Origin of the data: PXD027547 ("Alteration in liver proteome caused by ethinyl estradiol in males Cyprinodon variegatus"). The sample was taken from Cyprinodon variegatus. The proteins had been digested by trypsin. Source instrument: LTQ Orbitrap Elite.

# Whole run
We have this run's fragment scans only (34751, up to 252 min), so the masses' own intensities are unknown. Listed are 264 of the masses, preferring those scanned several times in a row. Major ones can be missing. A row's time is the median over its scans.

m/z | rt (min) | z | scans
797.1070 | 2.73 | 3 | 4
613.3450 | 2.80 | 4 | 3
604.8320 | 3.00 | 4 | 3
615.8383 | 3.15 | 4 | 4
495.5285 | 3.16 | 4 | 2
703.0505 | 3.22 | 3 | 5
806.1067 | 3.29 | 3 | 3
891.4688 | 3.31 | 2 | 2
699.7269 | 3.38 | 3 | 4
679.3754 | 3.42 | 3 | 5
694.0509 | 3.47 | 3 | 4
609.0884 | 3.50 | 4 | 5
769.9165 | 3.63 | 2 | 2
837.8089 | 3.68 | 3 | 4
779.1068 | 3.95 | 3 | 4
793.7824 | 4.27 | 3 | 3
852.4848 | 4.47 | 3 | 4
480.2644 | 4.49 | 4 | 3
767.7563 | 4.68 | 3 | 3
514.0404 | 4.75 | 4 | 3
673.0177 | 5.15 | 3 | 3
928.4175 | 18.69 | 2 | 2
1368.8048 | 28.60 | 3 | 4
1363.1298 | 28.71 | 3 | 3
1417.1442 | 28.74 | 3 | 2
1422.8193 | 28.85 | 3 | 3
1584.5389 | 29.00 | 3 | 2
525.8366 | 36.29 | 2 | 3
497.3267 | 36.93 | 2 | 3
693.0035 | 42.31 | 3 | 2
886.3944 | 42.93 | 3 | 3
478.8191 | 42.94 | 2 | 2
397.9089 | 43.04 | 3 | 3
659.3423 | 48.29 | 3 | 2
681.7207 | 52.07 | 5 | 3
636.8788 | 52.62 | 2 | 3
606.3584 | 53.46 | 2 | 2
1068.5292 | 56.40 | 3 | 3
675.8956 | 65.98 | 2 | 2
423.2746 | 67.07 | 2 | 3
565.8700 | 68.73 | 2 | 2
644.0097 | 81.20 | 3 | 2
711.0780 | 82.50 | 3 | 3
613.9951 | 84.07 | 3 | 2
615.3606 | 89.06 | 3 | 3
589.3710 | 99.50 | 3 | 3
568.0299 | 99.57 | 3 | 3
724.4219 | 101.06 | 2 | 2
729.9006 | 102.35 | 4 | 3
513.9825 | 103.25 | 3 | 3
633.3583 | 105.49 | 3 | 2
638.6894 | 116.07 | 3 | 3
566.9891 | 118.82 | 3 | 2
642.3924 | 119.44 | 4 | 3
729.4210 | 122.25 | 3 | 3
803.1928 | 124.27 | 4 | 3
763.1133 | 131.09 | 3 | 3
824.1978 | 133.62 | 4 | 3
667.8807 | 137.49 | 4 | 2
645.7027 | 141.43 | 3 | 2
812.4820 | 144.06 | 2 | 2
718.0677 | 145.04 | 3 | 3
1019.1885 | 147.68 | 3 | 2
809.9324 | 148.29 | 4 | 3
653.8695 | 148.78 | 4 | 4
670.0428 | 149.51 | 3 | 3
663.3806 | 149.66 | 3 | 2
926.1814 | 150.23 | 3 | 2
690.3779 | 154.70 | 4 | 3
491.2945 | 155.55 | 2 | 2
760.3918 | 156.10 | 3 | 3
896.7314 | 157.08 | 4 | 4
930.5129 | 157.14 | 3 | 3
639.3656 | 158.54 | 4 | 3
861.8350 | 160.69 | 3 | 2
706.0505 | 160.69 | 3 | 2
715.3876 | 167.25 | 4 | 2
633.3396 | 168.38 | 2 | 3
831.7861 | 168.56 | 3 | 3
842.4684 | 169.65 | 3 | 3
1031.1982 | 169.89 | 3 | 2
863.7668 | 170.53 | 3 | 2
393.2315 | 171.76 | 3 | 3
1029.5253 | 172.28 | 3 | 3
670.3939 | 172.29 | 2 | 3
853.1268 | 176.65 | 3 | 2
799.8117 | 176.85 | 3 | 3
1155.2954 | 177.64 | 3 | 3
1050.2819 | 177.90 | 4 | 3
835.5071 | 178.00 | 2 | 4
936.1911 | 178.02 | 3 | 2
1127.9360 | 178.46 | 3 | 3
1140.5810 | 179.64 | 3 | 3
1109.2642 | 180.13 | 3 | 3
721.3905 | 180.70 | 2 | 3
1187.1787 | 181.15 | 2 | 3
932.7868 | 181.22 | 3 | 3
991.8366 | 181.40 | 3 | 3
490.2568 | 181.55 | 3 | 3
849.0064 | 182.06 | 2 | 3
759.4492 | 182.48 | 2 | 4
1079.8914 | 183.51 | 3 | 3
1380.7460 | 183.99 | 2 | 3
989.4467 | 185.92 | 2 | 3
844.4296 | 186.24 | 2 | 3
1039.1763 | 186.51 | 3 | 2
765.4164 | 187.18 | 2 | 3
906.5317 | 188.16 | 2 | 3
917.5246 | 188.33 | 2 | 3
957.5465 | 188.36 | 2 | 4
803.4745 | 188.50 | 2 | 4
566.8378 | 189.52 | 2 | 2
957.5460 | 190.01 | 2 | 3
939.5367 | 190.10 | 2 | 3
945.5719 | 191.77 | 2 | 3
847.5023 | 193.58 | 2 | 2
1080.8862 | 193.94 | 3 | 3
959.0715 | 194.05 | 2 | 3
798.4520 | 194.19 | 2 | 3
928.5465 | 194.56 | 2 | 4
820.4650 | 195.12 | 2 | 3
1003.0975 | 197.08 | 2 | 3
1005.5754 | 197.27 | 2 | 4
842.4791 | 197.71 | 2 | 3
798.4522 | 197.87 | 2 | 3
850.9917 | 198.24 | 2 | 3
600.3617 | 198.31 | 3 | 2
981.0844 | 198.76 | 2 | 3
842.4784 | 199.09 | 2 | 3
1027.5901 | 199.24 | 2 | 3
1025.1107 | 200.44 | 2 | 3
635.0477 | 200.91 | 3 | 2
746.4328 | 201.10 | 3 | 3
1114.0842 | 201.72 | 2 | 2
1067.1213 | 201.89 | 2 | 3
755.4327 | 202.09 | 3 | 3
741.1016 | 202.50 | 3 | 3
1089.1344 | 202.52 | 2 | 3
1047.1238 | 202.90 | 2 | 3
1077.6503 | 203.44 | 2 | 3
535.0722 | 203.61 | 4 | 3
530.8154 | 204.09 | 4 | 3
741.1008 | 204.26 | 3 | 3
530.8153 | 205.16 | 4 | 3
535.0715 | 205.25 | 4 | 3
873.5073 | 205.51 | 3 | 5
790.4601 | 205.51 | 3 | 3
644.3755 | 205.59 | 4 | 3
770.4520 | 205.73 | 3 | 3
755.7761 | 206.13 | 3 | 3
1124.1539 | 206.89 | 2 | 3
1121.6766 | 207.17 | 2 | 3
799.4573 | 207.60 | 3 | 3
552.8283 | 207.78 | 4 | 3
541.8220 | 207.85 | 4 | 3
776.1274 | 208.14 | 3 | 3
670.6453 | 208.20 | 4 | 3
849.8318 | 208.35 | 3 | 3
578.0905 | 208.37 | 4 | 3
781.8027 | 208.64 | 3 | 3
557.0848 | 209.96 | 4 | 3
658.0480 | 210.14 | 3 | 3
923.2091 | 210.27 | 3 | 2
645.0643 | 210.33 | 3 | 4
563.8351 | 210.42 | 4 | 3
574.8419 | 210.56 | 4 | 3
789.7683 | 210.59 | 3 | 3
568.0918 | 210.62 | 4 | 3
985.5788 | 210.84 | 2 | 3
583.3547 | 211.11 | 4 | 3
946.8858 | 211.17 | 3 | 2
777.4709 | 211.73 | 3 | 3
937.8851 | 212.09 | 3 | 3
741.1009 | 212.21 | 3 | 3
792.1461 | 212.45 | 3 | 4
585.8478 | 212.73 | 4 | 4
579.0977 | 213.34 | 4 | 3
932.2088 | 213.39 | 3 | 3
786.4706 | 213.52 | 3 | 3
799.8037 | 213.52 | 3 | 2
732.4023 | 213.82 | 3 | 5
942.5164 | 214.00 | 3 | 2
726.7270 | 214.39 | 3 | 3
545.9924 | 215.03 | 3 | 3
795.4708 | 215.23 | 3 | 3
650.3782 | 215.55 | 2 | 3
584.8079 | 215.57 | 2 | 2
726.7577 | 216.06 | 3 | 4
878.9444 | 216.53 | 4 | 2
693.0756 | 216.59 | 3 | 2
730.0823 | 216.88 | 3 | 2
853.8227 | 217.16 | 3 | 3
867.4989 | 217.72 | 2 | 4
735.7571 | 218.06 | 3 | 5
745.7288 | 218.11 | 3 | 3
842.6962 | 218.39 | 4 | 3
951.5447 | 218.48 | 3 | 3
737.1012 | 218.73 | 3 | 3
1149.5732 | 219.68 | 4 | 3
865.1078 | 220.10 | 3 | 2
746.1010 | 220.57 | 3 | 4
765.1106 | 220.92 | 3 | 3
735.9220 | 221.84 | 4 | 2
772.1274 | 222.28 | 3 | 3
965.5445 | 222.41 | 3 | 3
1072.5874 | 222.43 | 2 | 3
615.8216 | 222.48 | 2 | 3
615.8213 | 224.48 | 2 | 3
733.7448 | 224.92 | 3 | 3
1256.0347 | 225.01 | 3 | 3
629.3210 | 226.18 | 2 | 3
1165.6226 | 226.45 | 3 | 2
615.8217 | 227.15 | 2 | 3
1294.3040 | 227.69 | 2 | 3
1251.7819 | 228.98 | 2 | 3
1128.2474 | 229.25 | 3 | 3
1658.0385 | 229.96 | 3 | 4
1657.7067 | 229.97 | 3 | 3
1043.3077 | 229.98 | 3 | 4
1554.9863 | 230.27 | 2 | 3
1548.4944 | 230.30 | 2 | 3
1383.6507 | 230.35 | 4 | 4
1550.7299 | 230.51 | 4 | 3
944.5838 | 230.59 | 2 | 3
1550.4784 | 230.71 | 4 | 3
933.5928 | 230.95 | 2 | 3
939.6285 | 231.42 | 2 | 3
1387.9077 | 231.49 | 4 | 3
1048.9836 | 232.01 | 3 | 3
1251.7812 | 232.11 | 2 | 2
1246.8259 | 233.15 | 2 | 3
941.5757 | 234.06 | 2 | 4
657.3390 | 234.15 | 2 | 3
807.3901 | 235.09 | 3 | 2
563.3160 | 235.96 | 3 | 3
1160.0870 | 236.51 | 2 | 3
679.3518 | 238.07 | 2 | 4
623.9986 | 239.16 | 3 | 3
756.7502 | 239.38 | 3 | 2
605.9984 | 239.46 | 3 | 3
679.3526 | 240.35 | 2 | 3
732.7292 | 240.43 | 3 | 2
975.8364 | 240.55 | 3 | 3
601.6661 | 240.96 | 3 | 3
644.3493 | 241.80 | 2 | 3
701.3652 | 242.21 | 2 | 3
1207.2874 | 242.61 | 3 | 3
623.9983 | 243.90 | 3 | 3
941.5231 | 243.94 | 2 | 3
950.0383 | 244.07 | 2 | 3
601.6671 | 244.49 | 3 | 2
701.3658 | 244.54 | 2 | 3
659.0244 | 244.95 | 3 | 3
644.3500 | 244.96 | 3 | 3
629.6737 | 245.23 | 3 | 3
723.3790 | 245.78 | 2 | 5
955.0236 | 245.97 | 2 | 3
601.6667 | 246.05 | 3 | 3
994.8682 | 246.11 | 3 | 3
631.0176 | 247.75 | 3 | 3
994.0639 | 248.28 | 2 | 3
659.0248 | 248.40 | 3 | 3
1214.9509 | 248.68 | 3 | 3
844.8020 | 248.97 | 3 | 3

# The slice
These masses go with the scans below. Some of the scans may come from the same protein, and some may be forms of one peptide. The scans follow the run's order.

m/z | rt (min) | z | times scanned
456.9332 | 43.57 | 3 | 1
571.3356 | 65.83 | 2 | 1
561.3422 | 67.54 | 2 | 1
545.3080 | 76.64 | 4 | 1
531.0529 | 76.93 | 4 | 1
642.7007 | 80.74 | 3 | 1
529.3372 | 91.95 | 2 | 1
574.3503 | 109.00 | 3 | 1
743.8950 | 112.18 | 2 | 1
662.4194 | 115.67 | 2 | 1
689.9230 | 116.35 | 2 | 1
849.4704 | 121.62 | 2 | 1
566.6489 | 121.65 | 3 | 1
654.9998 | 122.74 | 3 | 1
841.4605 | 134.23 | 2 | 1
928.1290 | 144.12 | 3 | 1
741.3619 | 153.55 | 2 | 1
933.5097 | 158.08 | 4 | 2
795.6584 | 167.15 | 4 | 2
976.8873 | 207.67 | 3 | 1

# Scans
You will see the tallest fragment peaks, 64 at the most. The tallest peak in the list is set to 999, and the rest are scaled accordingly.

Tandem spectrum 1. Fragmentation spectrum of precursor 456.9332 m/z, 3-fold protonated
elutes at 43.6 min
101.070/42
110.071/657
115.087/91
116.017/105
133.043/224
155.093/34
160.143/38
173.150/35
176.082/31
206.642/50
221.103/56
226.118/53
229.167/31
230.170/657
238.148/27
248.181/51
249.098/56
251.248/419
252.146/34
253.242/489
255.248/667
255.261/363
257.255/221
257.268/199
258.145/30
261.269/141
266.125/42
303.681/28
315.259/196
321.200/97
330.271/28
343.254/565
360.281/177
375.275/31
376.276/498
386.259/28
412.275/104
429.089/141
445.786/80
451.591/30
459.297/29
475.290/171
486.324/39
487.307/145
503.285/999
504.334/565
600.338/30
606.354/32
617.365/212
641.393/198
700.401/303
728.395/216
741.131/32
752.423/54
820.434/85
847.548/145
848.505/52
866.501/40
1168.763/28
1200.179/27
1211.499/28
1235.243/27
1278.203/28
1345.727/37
Candidates:
  [TMT6plex]-IC[Carbamidomethyl]PQHQK[TMT6plex] 0.99
Identified fragments:
y1+	376.28
y2+	504.33
y3+	641.39
y3++	321.20
y5+	866.50
b1+	343.25
b2+	503.29
b3+	600.34
b4+	728.40
y2-H2O+	486.32
y2-NH3+	487.31
y4-NH3+	752.42
a1+	315.26
a2+	475.29
a4+	700.40
PQ internal	226.12
QH internal	266.13
imm. Q	101.07
imm. H	110.07
imm. C(cam)	133.04
tag ion	230.17

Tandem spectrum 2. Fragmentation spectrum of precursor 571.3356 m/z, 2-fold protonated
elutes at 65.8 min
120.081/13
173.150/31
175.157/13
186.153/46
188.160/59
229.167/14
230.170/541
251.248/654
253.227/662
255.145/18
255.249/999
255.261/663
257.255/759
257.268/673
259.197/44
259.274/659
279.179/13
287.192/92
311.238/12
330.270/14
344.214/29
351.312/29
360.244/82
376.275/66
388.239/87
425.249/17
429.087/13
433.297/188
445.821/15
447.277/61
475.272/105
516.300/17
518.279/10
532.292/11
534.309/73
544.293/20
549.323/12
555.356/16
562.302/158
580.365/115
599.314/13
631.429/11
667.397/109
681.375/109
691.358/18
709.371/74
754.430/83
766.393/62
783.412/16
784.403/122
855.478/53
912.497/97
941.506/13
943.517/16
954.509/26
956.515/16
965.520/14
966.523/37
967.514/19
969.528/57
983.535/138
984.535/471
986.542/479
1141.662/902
Candidates:
  [TMT6plex]-GTSSFGK[TMT6plex] 0.90
Identified fragments:
y1+	376.28
y2+	433.30
y3+	580.37
y4+	667.40
y5+	754.43
y6+	855.48
b1+	287.19
b2+	388.24
b3+	475.27
b4+	562.30
b5+	709.37
b6+	766.39
b4-H2O+	544.29
b5-H2O+	691.36
a1+	259.20
a2+	360.24
a3+	447.28
a4+	534.31
a5+	681.38
prec+	1141.66
imm. F	120.08
tag ion	230.17

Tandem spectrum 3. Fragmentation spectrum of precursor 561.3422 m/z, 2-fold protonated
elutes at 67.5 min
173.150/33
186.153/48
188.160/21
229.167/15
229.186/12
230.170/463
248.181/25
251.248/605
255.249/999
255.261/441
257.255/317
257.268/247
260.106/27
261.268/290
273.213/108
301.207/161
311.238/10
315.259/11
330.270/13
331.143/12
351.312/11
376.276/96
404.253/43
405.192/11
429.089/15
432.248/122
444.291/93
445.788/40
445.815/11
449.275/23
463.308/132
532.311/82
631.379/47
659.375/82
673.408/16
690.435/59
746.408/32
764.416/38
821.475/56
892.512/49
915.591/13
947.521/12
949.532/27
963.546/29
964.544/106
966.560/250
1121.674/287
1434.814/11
Candidates: unassigned

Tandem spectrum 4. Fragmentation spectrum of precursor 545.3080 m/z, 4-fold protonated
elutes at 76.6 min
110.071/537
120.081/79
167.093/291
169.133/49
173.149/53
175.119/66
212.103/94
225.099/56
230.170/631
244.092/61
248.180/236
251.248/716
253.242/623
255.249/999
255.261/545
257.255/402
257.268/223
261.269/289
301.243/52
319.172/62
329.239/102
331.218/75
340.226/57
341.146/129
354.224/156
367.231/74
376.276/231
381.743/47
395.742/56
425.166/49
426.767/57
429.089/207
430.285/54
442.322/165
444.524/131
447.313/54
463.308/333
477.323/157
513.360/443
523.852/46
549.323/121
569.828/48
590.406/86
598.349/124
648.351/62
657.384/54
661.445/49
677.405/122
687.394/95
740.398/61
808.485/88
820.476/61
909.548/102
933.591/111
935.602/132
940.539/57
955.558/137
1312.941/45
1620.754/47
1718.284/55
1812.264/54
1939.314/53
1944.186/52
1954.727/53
Candidates:
  [TMT6plex]-VLAH[Carbamidomethyl]TFPNEPVSHSK[TMT6plex] 0.90
Identified fragments:
y1+	376.28
y2+	463.31
y4+	687.39
b1+	329.24
b2+	442.32
b3+	513.36
b4++	354.22
b5+	808.49
b6+	955.56
b9++	648.35
b5-H2O++	395.74
a1+	301.24
PNE internal	341.15
imm. H	110.07
imm. F	120.08
tag ion	230.17

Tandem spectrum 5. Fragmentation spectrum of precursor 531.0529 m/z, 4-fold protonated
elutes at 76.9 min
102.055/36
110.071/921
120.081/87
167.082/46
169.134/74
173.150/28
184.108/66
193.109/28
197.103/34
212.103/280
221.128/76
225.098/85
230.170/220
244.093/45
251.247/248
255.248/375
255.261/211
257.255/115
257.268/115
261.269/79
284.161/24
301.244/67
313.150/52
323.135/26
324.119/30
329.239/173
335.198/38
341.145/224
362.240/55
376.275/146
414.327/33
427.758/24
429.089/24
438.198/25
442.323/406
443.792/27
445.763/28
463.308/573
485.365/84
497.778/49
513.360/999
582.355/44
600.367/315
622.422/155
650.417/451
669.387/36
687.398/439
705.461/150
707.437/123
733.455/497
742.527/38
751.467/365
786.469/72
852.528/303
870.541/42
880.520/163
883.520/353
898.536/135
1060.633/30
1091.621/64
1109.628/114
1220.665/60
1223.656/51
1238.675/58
Compared with scan 4, this peptide measures about 57.02 Da lighter. Shared peaks include that scan's b1+, b2+, b3+, y1+, y2+ and y4+. Shifted by that mass: that scan's b5+ to 751.47, b6+ to 898.54.
Candidates:
  [TMT6plex]-VLAHTFPNEPVSHSK[TMT6plex] 0.99
Identified fragments:
y1+	376.28
y2+	463.31
y3+	600.37
y4+	687.40
y5+	786.47
y6+	883.52
y9+	1223.66
b1+	329.24
b2+	442.32
b3+	513.36
b4+	650.42
b5+	751.47
b6+	898.54
b8+	1109.63
b9+	1238.68
y3-H2O+	582.36
y4-H2O+	669.39
y4-H2O++	335.20
y7-H2O++	497.78
b5-H2O+	733.46
b6-H2O+	880.52
b8-H2O+	1091.62
b9-H2O+	1220.67
a1+	301.24
a2+	414.33
a3+	485.37
a4+	622.42
a6+	870.54
PN-CO internal	184.11
SH-CO internal	197.10
PN internal	212.10
SH internal	225.10
NE internal	244.09
PVS internal	284.16
PNE-H2O internal	323.14
PNE internal	341.15
PNEP internal	438.20
imm. E	102.06
imm. H	110.07
imm. F	120.08
tag ion	230.17

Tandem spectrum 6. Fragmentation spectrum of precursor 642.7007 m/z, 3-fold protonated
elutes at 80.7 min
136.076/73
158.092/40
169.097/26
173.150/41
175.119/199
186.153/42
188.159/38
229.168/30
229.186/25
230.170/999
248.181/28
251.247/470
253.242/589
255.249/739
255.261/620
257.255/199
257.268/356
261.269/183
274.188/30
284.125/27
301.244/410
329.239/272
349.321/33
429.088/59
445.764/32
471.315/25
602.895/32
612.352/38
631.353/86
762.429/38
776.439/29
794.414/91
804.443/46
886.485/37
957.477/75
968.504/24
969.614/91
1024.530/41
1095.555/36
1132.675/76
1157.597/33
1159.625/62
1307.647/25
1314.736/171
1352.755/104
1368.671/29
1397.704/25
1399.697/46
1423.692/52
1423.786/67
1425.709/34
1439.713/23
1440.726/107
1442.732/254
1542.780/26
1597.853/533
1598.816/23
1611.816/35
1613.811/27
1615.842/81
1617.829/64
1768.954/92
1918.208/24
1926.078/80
Candidates:
  [TMT6plex]-VPADK[TMT6plex]YYGAQTVR 0.99
Identified fragments:
y1+	175.12
y2+	274.19
y6+	631.35
y7+	794.41
y8+	957.48
y9+	1314.74
y12+	1597.85
b1+	329.24
b4+	612.35
b5+	969.61
b6+	1132.68
b8+	1352.76
b9+	1423.79
b10++	776.44
y1-NH3+	158.09
a1+	301.24
prec+	1926.08
PAD internal	284.13
PADK[TMT6plex]Y internal	804.44
imm. Y	136.08
tag ion	230.17

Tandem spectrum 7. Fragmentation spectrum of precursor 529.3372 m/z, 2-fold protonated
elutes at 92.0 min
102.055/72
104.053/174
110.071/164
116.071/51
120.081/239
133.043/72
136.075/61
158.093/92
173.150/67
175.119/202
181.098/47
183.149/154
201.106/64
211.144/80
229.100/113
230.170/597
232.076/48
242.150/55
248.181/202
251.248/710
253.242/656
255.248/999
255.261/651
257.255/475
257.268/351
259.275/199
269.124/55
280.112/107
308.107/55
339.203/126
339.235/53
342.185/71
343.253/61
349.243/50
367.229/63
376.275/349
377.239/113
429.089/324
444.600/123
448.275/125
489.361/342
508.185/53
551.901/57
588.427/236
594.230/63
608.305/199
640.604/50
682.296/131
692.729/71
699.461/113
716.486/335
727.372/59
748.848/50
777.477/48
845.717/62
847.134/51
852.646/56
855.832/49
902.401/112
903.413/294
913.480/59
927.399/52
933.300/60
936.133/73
Candidates:
  MPIQVIK[TMT6plex] 0.98
Identified fragments:
y1+	376.28
y2+	489.36
y3+	588.43
y4+	716.49
b2+	229.10
b3+	342.19
y4-NH3+	699.46
a2+	201.11
imm. M	104.05
tag ion	230.17

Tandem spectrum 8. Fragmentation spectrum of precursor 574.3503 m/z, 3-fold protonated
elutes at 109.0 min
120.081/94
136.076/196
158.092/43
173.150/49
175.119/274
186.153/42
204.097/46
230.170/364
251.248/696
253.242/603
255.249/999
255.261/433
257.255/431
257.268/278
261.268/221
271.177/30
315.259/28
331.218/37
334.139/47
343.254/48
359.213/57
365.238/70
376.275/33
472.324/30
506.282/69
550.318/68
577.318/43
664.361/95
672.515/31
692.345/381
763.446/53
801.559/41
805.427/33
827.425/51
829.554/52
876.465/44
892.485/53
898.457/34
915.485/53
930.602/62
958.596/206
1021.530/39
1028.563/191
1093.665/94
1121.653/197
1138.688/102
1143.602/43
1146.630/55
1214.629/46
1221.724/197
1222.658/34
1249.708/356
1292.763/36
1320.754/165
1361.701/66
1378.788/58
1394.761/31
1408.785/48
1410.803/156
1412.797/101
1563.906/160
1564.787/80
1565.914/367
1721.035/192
Candidates:
  [TMT6plex]-LK[TMT6plex]EEYQALIR 0.99
Identified fragments:
y1+	175.12
y4+	472.32
y6+	763.45
y7+	892.49
y8+	1021.53
y9+	1378.79
b1+	343.25
b3+	829.55
b4+	958.60
b5+	1121.65
b6+	1249.71
b7+	1320.75
y1-NH3+	158.09
y2-NH3+	271.18
a1+	315.26
a2+	672.52
a3+	801.56
a4+	930.60
a5+	1093.67
a6+	1221.72
a7+	1292.76
prec+	1721.04
imm. Y	136.08
tag ion	230.17

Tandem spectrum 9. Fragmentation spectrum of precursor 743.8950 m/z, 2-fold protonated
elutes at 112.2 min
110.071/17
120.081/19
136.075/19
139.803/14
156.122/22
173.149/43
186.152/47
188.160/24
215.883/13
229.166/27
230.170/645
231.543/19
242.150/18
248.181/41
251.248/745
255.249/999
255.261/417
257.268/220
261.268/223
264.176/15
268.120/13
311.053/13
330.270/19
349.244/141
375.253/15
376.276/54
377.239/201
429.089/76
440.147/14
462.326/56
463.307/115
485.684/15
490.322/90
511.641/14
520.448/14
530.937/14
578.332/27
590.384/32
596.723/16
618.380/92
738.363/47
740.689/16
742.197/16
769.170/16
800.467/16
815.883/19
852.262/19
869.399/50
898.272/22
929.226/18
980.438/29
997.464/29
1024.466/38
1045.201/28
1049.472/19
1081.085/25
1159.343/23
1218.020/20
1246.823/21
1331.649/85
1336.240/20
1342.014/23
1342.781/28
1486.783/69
Candidates:
  [TMT6plex]-FLQMC[Carbamidomethyl]DSK[TMT6plex] 0.99
Identified fragments:
y1+	376.28
y2+	463.31
y3+	578.33
y4+	738.36
y5+	869.40
y6+	997.46
b1+	377.24
b2+	490.32
b3+	618.38
y6-NH3+	980.44
a1+	349.24
a2+	462.33
a3+	590.38
prec+	1486.78
imm. F	120.08
tag ion	230.17

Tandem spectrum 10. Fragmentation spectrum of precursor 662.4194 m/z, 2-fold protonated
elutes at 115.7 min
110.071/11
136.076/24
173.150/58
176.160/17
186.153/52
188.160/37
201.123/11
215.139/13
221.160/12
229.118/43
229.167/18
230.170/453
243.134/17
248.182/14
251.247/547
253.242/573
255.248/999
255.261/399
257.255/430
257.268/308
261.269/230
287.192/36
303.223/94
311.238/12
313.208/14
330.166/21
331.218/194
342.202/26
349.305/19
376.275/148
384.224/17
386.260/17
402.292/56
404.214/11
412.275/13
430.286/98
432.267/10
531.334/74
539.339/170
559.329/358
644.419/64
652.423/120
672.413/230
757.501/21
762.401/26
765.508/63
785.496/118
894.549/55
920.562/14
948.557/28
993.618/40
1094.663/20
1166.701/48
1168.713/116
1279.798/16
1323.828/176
Candidates: none found

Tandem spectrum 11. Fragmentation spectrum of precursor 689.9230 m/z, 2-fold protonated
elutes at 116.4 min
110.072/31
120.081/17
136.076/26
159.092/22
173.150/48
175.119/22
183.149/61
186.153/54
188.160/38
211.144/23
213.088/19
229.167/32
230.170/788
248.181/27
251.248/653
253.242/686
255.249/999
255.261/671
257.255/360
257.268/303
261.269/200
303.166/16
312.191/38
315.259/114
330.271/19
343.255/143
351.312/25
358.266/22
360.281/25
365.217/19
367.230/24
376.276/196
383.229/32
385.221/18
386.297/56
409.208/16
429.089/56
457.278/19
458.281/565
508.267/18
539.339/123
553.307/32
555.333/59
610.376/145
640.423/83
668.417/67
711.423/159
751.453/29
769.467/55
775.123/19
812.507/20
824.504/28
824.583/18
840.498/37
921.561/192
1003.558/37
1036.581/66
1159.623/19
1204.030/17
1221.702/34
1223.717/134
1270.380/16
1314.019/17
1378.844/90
Candidates:
  [TMT6plex]-LDPITAYK[TMT6plex] 0.99
Identified fragments:
y1+	376.28
y2+	539.34
y3+	610.38
y4+	711.42
y5+	824.50
y6+	921.56
y7+	1036.58
b1+	343.26
b2+	458.28
b3+	555.33
b4+	668.42
b5+	769.47
b6+	840.50
b7+	1003.56
y1-H2O+	358.27
b5-H2O+	751.45
a1+	315.26
a4+	640.42
a6+	812.51
PIT internal	312.19
PITA internal	383.23
imm. Y	136.08
tag ion	230.17

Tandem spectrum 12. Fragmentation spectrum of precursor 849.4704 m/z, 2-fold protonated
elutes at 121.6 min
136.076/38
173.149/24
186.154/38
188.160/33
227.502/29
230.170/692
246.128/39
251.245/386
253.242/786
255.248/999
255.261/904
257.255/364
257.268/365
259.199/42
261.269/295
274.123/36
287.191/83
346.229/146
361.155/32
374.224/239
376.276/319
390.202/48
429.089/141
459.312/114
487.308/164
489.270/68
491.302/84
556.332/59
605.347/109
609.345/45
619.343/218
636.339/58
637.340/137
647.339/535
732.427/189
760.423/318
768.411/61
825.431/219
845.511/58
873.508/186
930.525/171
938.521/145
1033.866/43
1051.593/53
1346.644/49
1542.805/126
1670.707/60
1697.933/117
Candidates:
  [TMT6plex]-GSLC[Carbamidomethyl]LLGYNDK[TMT6plex] 0.99
Identified fragments:
y1+	376.28
y2+	491.30
y3+	605.35
y4+	768.41
y5+	825.43
y6+	938.52
y7+	1051.59
b1+	287.19
b2+	374.22
b3+	487.31
b4+	647.34
b5+	760.42
b6+	873.51
b7+	930.53
a1+	259.20
a2+	346.23
a3+	459.31
a4+	619.34
a5+	732.43
a6+	845.51
prec+	1697.93
SLC[Carbamidomethyl] internal	361.16
imm. Y	136.08
tag ion	230.17

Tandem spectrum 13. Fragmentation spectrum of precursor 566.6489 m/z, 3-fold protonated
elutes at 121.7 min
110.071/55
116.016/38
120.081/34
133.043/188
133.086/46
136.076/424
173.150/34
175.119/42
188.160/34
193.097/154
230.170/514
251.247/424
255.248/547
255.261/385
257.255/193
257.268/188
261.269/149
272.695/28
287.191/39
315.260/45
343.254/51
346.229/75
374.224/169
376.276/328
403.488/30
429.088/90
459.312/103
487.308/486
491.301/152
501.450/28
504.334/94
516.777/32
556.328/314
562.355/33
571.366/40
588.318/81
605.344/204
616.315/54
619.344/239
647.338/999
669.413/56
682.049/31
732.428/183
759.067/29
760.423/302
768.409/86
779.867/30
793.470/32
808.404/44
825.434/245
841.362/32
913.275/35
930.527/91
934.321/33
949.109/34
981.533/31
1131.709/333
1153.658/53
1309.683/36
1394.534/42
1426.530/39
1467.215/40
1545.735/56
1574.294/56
Same neutral mass as scan 12, in a different charge state and at about the same time. Recurring here: scan 12's b4+, b5+, b7+, y1+, y2+, y3+, y4+ and y5+.
Candidates:
  [TMT6plex]-GSLC[Carbamidomethyl]LLGYNDK[TMT6plex] 0.99
Identified fragments:
y1+	376.28
y2+	491.30
y3+	605.34
y4+	768.41
y5+	825.43
b1+	287.19
b2+	374.22
b3+	487.31
b4+	647.34
b5+	760.42
b7+	930.53
y3-NH3+	588.32
y5-NH3+	808.40
a2+	346.23
a3+	459.31
a4+	619.34
a5+	732.43
imm. C(cam)	133.04
imm. Y	136.08
tag ion	230.17

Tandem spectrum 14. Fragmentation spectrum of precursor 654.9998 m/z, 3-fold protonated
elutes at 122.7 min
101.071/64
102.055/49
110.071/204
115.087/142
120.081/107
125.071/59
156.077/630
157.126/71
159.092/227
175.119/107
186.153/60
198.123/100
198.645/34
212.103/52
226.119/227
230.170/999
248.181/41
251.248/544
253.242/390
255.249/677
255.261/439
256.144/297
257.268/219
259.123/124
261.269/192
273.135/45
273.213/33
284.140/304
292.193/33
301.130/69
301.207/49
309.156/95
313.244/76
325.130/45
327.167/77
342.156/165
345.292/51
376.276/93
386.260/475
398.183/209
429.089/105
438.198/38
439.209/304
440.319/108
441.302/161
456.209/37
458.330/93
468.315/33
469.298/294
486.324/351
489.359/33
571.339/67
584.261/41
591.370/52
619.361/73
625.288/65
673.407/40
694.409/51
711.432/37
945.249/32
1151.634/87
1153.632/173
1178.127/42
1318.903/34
Candidates:
  QK[TMT6plex]PQTEPWNWPWH 0.99
Identified fragments:
y1+	156.08
y2+	342.16
y3+	439.21
y4+	625.29
b2+	486.32
b3++	292.19
b4+	711.43
b2-H2O+	468.32
b2-NH3+	469.30
b4-NH3+	694.41
a1+	101.07
a2+	458.33
PQT-H2O internal	309.16
PQT internal	327.17
PWN internal	398.18
PQTE internal	456.21
PWNW internal	584.26
imm. E	102.06
imm. H	110.07
imm. W	159.09
tag ion	230.17

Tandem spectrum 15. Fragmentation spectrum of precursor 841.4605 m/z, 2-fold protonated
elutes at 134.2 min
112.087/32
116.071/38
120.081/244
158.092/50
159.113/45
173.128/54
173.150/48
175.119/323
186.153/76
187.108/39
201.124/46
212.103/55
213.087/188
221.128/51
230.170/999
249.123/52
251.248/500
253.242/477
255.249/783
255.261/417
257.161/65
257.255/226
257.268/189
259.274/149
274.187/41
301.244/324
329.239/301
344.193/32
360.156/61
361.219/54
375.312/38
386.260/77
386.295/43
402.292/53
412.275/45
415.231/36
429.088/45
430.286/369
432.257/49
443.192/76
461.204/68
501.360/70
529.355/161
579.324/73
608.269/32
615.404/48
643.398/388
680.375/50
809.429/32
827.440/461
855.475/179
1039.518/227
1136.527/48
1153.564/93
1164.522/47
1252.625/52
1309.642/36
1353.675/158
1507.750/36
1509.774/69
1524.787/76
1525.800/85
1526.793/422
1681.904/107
Candidates:
  [TMT6plex]-VTVNPDFTFASVR 0.99
Identified fragments:
y1+	175.12
y2+	274.19
y3+	361.22
y4+	432.26
y5+	579.32
y6+	680.38
y7+	827.44
y9+	1039.52
y10+	1153.56
y11+	1252.63
y12+	1353.68
b1+	329.24
b2+	430.29
b3+	529.36
b4+	643.40
b6+	855.48
y1-NH3+	158.09
y2-NH3+	257.16
y3-NH3+	344.19
y4-NH3+	415.23
y7-H2O+	809.43
y10-NH3+	1136.53
b2-H2O+	412.28
a1+	301.24
a2+	402.29
a3+	501.36
a4+	615.40
prec+	1681.90
SV-CO internal	159.11
TV-CO internal	173.13
SV internal	187.11
TV internal	201.12
NP internal	212.10
PD internal	213.09
FT-CO internal	221.13
FT internal	249.12
PDF internal	360.16
PDFT internal	461.20
PDFTF internal	608.27
imm. R-NH3	112.09
imm. F	120.08
tag ion	230.17

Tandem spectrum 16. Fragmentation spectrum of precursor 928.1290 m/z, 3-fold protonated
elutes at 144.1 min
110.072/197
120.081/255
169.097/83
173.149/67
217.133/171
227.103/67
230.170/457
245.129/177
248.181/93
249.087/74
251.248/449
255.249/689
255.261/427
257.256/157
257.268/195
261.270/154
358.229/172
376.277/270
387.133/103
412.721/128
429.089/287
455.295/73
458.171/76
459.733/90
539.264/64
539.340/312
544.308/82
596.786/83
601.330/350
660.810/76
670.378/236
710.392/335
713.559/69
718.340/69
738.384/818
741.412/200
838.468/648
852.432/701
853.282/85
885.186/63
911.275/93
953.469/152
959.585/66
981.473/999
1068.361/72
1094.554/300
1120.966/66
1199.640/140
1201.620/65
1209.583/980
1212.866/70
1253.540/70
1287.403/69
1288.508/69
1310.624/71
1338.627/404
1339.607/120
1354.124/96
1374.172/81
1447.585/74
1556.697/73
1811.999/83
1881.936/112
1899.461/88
Candidates:
  [TMT6plex]-QWGHNELDEPFFTNPAMYK[TMT6plex] 0.99
Identified fragments:
y1+	376.28
y2+	539.34
y3+	670.38
y4+	741.41
y5+	838.47
b1+	358.23
b2+	544.31
b3+	601.33
b4+	738.38
b5+	852.43
b6+	981.47
b7+	1094.55
b8+	1209.58
b9+	1338.63
b10++	718.34
b7-NH3++	539.26
b8-NH3++	596.79
b9-H2O++	660.81
a4+	710.39
a9+	1310.62
PA internal	169.10
PF-CO internal	217.13
EP internal	227.10
PF internal	245.13
imm. H	110.07
imm. F	120.08
tag ion	230.17

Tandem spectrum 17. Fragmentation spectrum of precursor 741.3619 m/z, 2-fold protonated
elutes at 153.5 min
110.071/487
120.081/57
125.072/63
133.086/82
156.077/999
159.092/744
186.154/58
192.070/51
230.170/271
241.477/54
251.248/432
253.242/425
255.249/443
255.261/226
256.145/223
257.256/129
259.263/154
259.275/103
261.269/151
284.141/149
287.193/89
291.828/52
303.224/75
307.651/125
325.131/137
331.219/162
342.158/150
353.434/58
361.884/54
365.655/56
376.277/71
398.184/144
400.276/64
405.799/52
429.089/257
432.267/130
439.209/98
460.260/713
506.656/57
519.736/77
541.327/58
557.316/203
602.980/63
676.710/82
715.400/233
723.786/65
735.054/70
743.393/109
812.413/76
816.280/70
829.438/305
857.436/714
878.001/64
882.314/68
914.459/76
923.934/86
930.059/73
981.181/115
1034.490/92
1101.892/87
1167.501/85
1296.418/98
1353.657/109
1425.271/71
Against scan 14, the neutral mass is about 481.27 Da lighter. Shared peaks include that scan's y1+, y2+ and y3+.
Candidates:
  [TMT6plex]-TEPWNWPWH 0.99
Identified fragments:
y1+	156.08
y2+	342.16
y3+	439.21
b1+	331.22
b2+	460.26
b3+	557.32
b4+	743.39
b5+	857.44
a1+	303.22
a2+	432.27
a4+	715.40
a5+	829.44
PW-CO internal	256.15
PW internal	284.14
PWN internal	398.18
imm. H	110.07
imm. W	159.09
tag ion	230.17

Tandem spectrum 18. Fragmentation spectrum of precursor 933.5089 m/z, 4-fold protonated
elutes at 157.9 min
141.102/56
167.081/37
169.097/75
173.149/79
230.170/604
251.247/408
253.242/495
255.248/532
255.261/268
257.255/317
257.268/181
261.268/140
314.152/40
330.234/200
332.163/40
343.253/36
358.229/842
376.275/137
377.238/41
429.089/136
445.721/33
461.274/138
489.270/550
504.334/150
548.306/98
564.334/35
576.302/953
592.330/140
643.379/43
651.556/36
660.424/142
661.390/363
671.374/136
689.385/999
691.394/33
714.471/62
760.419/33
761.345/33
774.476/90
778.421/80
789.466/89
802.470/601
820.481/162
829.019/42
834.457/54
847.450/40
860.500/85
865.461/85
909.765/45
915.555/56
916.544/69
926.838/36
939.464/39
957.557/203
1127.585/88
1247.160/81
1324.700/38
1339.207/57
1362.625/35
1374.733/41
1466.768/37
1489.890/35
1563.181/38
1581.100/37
Candidates:
  [TMT6plex]-FSGAVSSLSELGPGTSFRPVLGDPSVPAEGVQK[TMT6plex] 0.90
Identified fragments:
y1+	376.28
y2+	504.33
y4+	660.42
y5+	789.47
y6+	860.50
y7+	957.56
b1+	377.24
b4+	592.33
b5+	691.39
b7+	865.46
b6-H2O+	760.42
b7-H2O+	847.45
a4+	564.33
tag ion	230.17

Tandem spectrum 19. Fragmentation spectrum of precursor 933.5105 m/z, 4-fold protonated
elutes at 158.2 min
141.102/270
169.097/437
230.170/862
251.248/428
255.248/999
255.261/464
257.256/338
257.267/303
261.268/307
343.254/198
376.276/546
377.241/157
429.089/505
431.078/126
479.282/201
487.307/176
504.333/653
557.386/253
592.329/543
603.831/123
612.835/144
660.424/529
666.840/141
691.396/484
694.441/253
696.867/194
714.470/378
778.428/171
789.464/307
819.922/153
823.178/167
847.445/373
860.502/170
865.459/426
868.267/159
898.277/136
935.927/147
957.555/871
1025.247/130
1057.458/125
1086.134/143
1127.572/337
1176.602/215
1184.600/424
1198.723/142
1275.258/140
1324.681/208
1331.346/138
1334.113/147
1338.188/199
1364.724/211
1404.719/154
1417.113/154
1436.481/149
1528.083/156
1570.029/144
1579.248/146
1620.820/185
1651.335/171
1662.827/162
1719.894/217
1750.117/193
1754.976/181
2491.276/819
The same precursor as scan 18 and at about the same time. Shared peaks include that scan's b5+, b7+, y1+, y2+, y4+, y5+, y6+ and y7+.
Candidates:
  [TMT6plex]-FSGAVSSLSELGPGTSFRPVLGDPSVPAEGVQK[TMT6plex] 0.90
Identified fragments:
y1+	376.28
y2+	504.33
y4+	660.42
y5+	789.46
y6+	860.50
y7+	957.56
y7++	479.28
b1+	377.24
b4+	592.33
b5+	691.40
b6+	778.43
b7+	865.46
b12+	1364.72
b25++	1338.19
y2-NH3+	487.31
b7-H2O+	847.45
b10-H2O+	1176.60
tag ion	230.17

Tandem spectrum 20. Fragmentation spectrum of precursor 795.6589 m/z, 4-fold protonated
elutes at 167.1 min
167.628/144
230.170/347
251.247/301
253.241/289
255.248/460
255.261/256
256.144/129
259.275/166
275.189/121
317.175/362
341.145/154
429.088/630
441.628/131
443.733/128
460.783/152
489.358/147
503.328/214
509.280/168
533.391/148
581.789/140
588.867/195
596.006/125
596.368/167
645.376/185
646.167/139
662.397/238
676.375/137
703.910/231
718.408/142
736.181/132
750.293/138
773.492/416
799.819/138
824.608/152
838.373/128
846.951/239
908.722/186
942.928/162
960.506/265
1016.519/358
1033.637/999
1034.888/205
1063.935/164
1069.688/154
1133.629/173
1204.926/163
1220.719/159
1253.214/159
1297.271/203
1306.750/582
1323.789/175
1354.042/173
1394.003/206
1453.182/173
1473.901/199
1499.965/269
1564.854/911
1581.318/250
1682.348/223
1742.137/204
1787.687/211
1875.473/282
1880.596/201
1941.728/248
Candidates:
  [TMT6plex]-AK[TMT6plex]DFIWSQEEPENMGPWSFVAPR 0.90
Identified fragments:
y6+	676.38
y9+	1016.52
b3+	773.49
b4++	460.78
b5+	1033.64
b7+	1306.75
b10++	846.95
PEN internal	341.15
tag ion	230.17

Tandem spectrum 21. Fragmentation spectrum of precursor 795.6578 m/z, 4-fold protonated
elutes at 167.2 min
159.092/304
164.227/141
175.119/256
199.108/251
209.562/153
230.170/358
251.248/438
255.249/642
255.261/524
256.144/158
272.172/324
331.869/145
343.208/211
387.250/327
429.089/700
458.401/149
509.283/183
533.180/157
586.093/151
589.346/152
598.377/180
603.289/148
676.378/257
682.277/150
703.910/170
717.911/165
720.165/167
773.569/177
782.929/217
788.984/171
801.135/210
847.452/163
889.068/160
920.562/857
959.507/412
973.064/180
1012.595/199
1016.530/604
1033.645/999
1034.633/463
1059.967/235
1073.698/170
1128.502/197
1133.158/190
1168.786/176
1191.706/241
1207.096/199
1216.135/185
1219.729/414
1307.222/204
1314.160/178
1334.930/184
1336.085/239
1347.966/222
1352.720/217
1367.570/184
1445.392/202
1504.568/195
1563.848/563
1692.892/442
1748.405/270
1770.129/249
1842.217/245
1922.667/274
Same precursor as scan 20 and at about the same time. Recurring here: that scan's b5+, y6+ and y9+.
Candidates:
  [TMT6plex]-AK[TMT6plex]DFIWSQEEPENMGPWSFVAPR 0.99
Identified fragments:
y1+	175.12
y2+	272.17
y3+	343.21
y5+	589.35
y6+	676.38
y8+	959.51
y9+	1016.53
b3++	387.25
b4+	920.56
b5+	1033.65
b6+	1219.73
b8++	717.91
b9+	1563.85
b10+	1692.89
imm. W	159.09
tag ion	230.17

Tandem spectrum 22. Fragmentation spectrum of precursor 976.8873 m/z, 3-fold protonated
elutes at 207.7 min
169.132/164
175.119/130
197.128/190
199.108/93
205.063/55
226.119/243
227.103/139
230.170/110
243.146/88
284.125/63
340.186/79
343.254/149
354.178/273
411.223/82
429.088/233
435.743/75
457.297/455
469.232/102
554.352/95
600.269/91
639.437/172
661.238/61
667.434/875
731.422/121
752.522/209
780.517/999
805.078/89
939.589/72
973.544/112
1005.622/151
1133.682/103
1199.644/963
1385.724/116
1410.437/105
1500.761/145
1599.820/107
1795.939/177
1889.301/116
Candidates:
  [TMT6plex]-INPLLPQQPVVDSVPEIEMLAAAVR 0.99
Identified fragments:
y1+	175.12
y7+	731.42
y9+	973.54
y11+	1199.64
y13+	1385.72
y14+	1500.76
y15+	1599.82
y17+	1795.94
b1+	343.25
b2+	457.30
b3+	554.35
b4+	667.43
b5+	780.52
b7+	1005.62
b8+	1133.68
a4+	639.44
a5+	752.52
PV-CO internal	169.13
PV internal	197.13
PE-CO internal	199.11
PQ internal	226.12
PE internal	227.10
PEI internal	340.19
PQQ internal	354.18
PVVD internal	411.22
PEIEM internal	600.27
tag ion	230.17

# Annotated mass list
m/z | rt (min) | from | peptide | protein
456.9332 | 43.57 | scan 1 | [TMT6plex]-IC[Carbamidomethyl]PQHQK[TMT6plex] | FinTRIM family, member 82 (A0A3Q2D7F3)
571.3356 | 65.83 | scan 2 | [TMT6plex]-GTSSFGK[TMT6plex] | Ribosomal protein L37 (A0A3Q2G6W4)
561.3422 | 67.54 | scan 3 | unknown | -
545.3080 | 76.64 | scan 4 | [TMT6plex]-VLAH[Carbamidomethyl]TFPNEPVSHSK[TMT6plex] | ATP8
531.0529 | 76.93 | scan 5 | [TMT6plex]-VLAHTFPNEPVSHSK[TMT6plex] | ATP8
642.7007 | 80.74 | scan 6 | [TMT6plex]-VPADK[TMT6plex]YYGAQTVR | Fumarate lyase N-terminal domain-containing protein (A0A3Q2G996)
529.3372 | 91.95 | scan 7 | MPIQVIK[TMT6plex] | Fumarate lyase N-terminal domain-containing protein (A0A3Q2G996)
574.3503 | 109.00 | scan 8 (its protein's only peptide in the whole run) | [TMT6plex]-LK[TMT6plex]EEYQALIR | Ubiquitin-fold modifier-conjugating enzyme 1 (A0A3Q2EIE1) (rests on one peptide)
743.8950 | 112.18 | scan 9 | [TMT6plex]-FLQMC[Carbamidomethyl]DSK[TMT6plex] | 2-oxoadipate dehydrogenase complex component E1 (A0A3Q2CPD6)
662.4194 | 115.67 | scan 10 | unknown | -
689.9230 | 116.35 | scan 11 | [TMT6plex]-LDPITAYK[TMT6plex] | FinTRIM family, member 82 (A0A3Q2D7F3)
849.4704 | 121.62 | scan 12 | [TMT6plex]-GSLC[Carbamidomethyl]LLGYNDK[TMT6plex] | FinTRIM family, member 82 (A0A3Q2D7F3)
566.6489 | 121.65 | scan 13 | [TMT6plex]-GSLC[Carbamidomethyl]LLGYNDK[TMT6plex] | FinTRIM family, member 82 (A0A3Q2D7F3)
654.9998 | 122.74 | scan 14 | QK[TMT6plex]PQTEPWNWPWH | ATP8
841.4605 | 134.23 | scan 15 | [TMT6plex]-VTVNPDFTFASVR | FinTRIM family, member 82 (A0A3Q2D7F3)
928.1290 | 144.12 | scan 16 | [TMT6plex]-QWGHNELDEPFFTNPAMYK[TMT6plex] | 2-oxoadipate dehydrogenase complex component E1 (A0A3Q2CPD6)
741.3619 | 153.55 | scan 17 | [TMT6plex]-TEPWNWPWH | ATP8
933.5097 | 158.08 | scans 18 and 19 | [TMT6plex]-FSGAVSSLSELGPGTSFRPVLGDPSVPAEGVQK[TMT6plex] | 2-oxoadipate dehydrogenase complex component E1 (A0A3Q2CPD6)
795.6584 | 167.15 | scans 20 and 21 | [TMT6plex]-AK[TMT6plex]DFIWSQEEPENMGPWSFVAPR | 2-oxoadipate dehydrogenase complex component E1 (A0A3Q2CPD6)
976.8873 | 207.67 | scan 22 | [TMT6plex]-INPLLPQQPVVDSVPEIEMLAAAVR | 2-oxoadipate dehydrogenase complex component E1 (A0A3Q2CPD6)

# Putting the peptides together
- Scans 1, 11, 12, 13 and 15: 4 peptides of FinTRIM family, member 82 (A0A3Q2D7F3). These scans cover residues 152-158, 323-335, 407-414 and 483-493 of its 573 residues.
- Scans 4, 5, 14 and 17: 3 peptides of ATP synthase complex subunit 8 (ATP8, A0A0N9M2M4). These scans cover residues 28-55 of its 55 residues.
- Scans 6 and 7: 2 peptides of Fumarate lyase N-terminal domain-containing protein (A0A3Q2G996). These scans cover residues 51-63 and 77-83 of its 137 residues.
- Scans 9, 16, 18, 19, 20, 21 and 22: 5 peptides of 2-oxoadipate dehydrogenase complex component E1 (A0A3Q2CPD6). These scans cover residues 78-102, 437-455, 721-728, 777-809 and 860-882 of its 923 residues.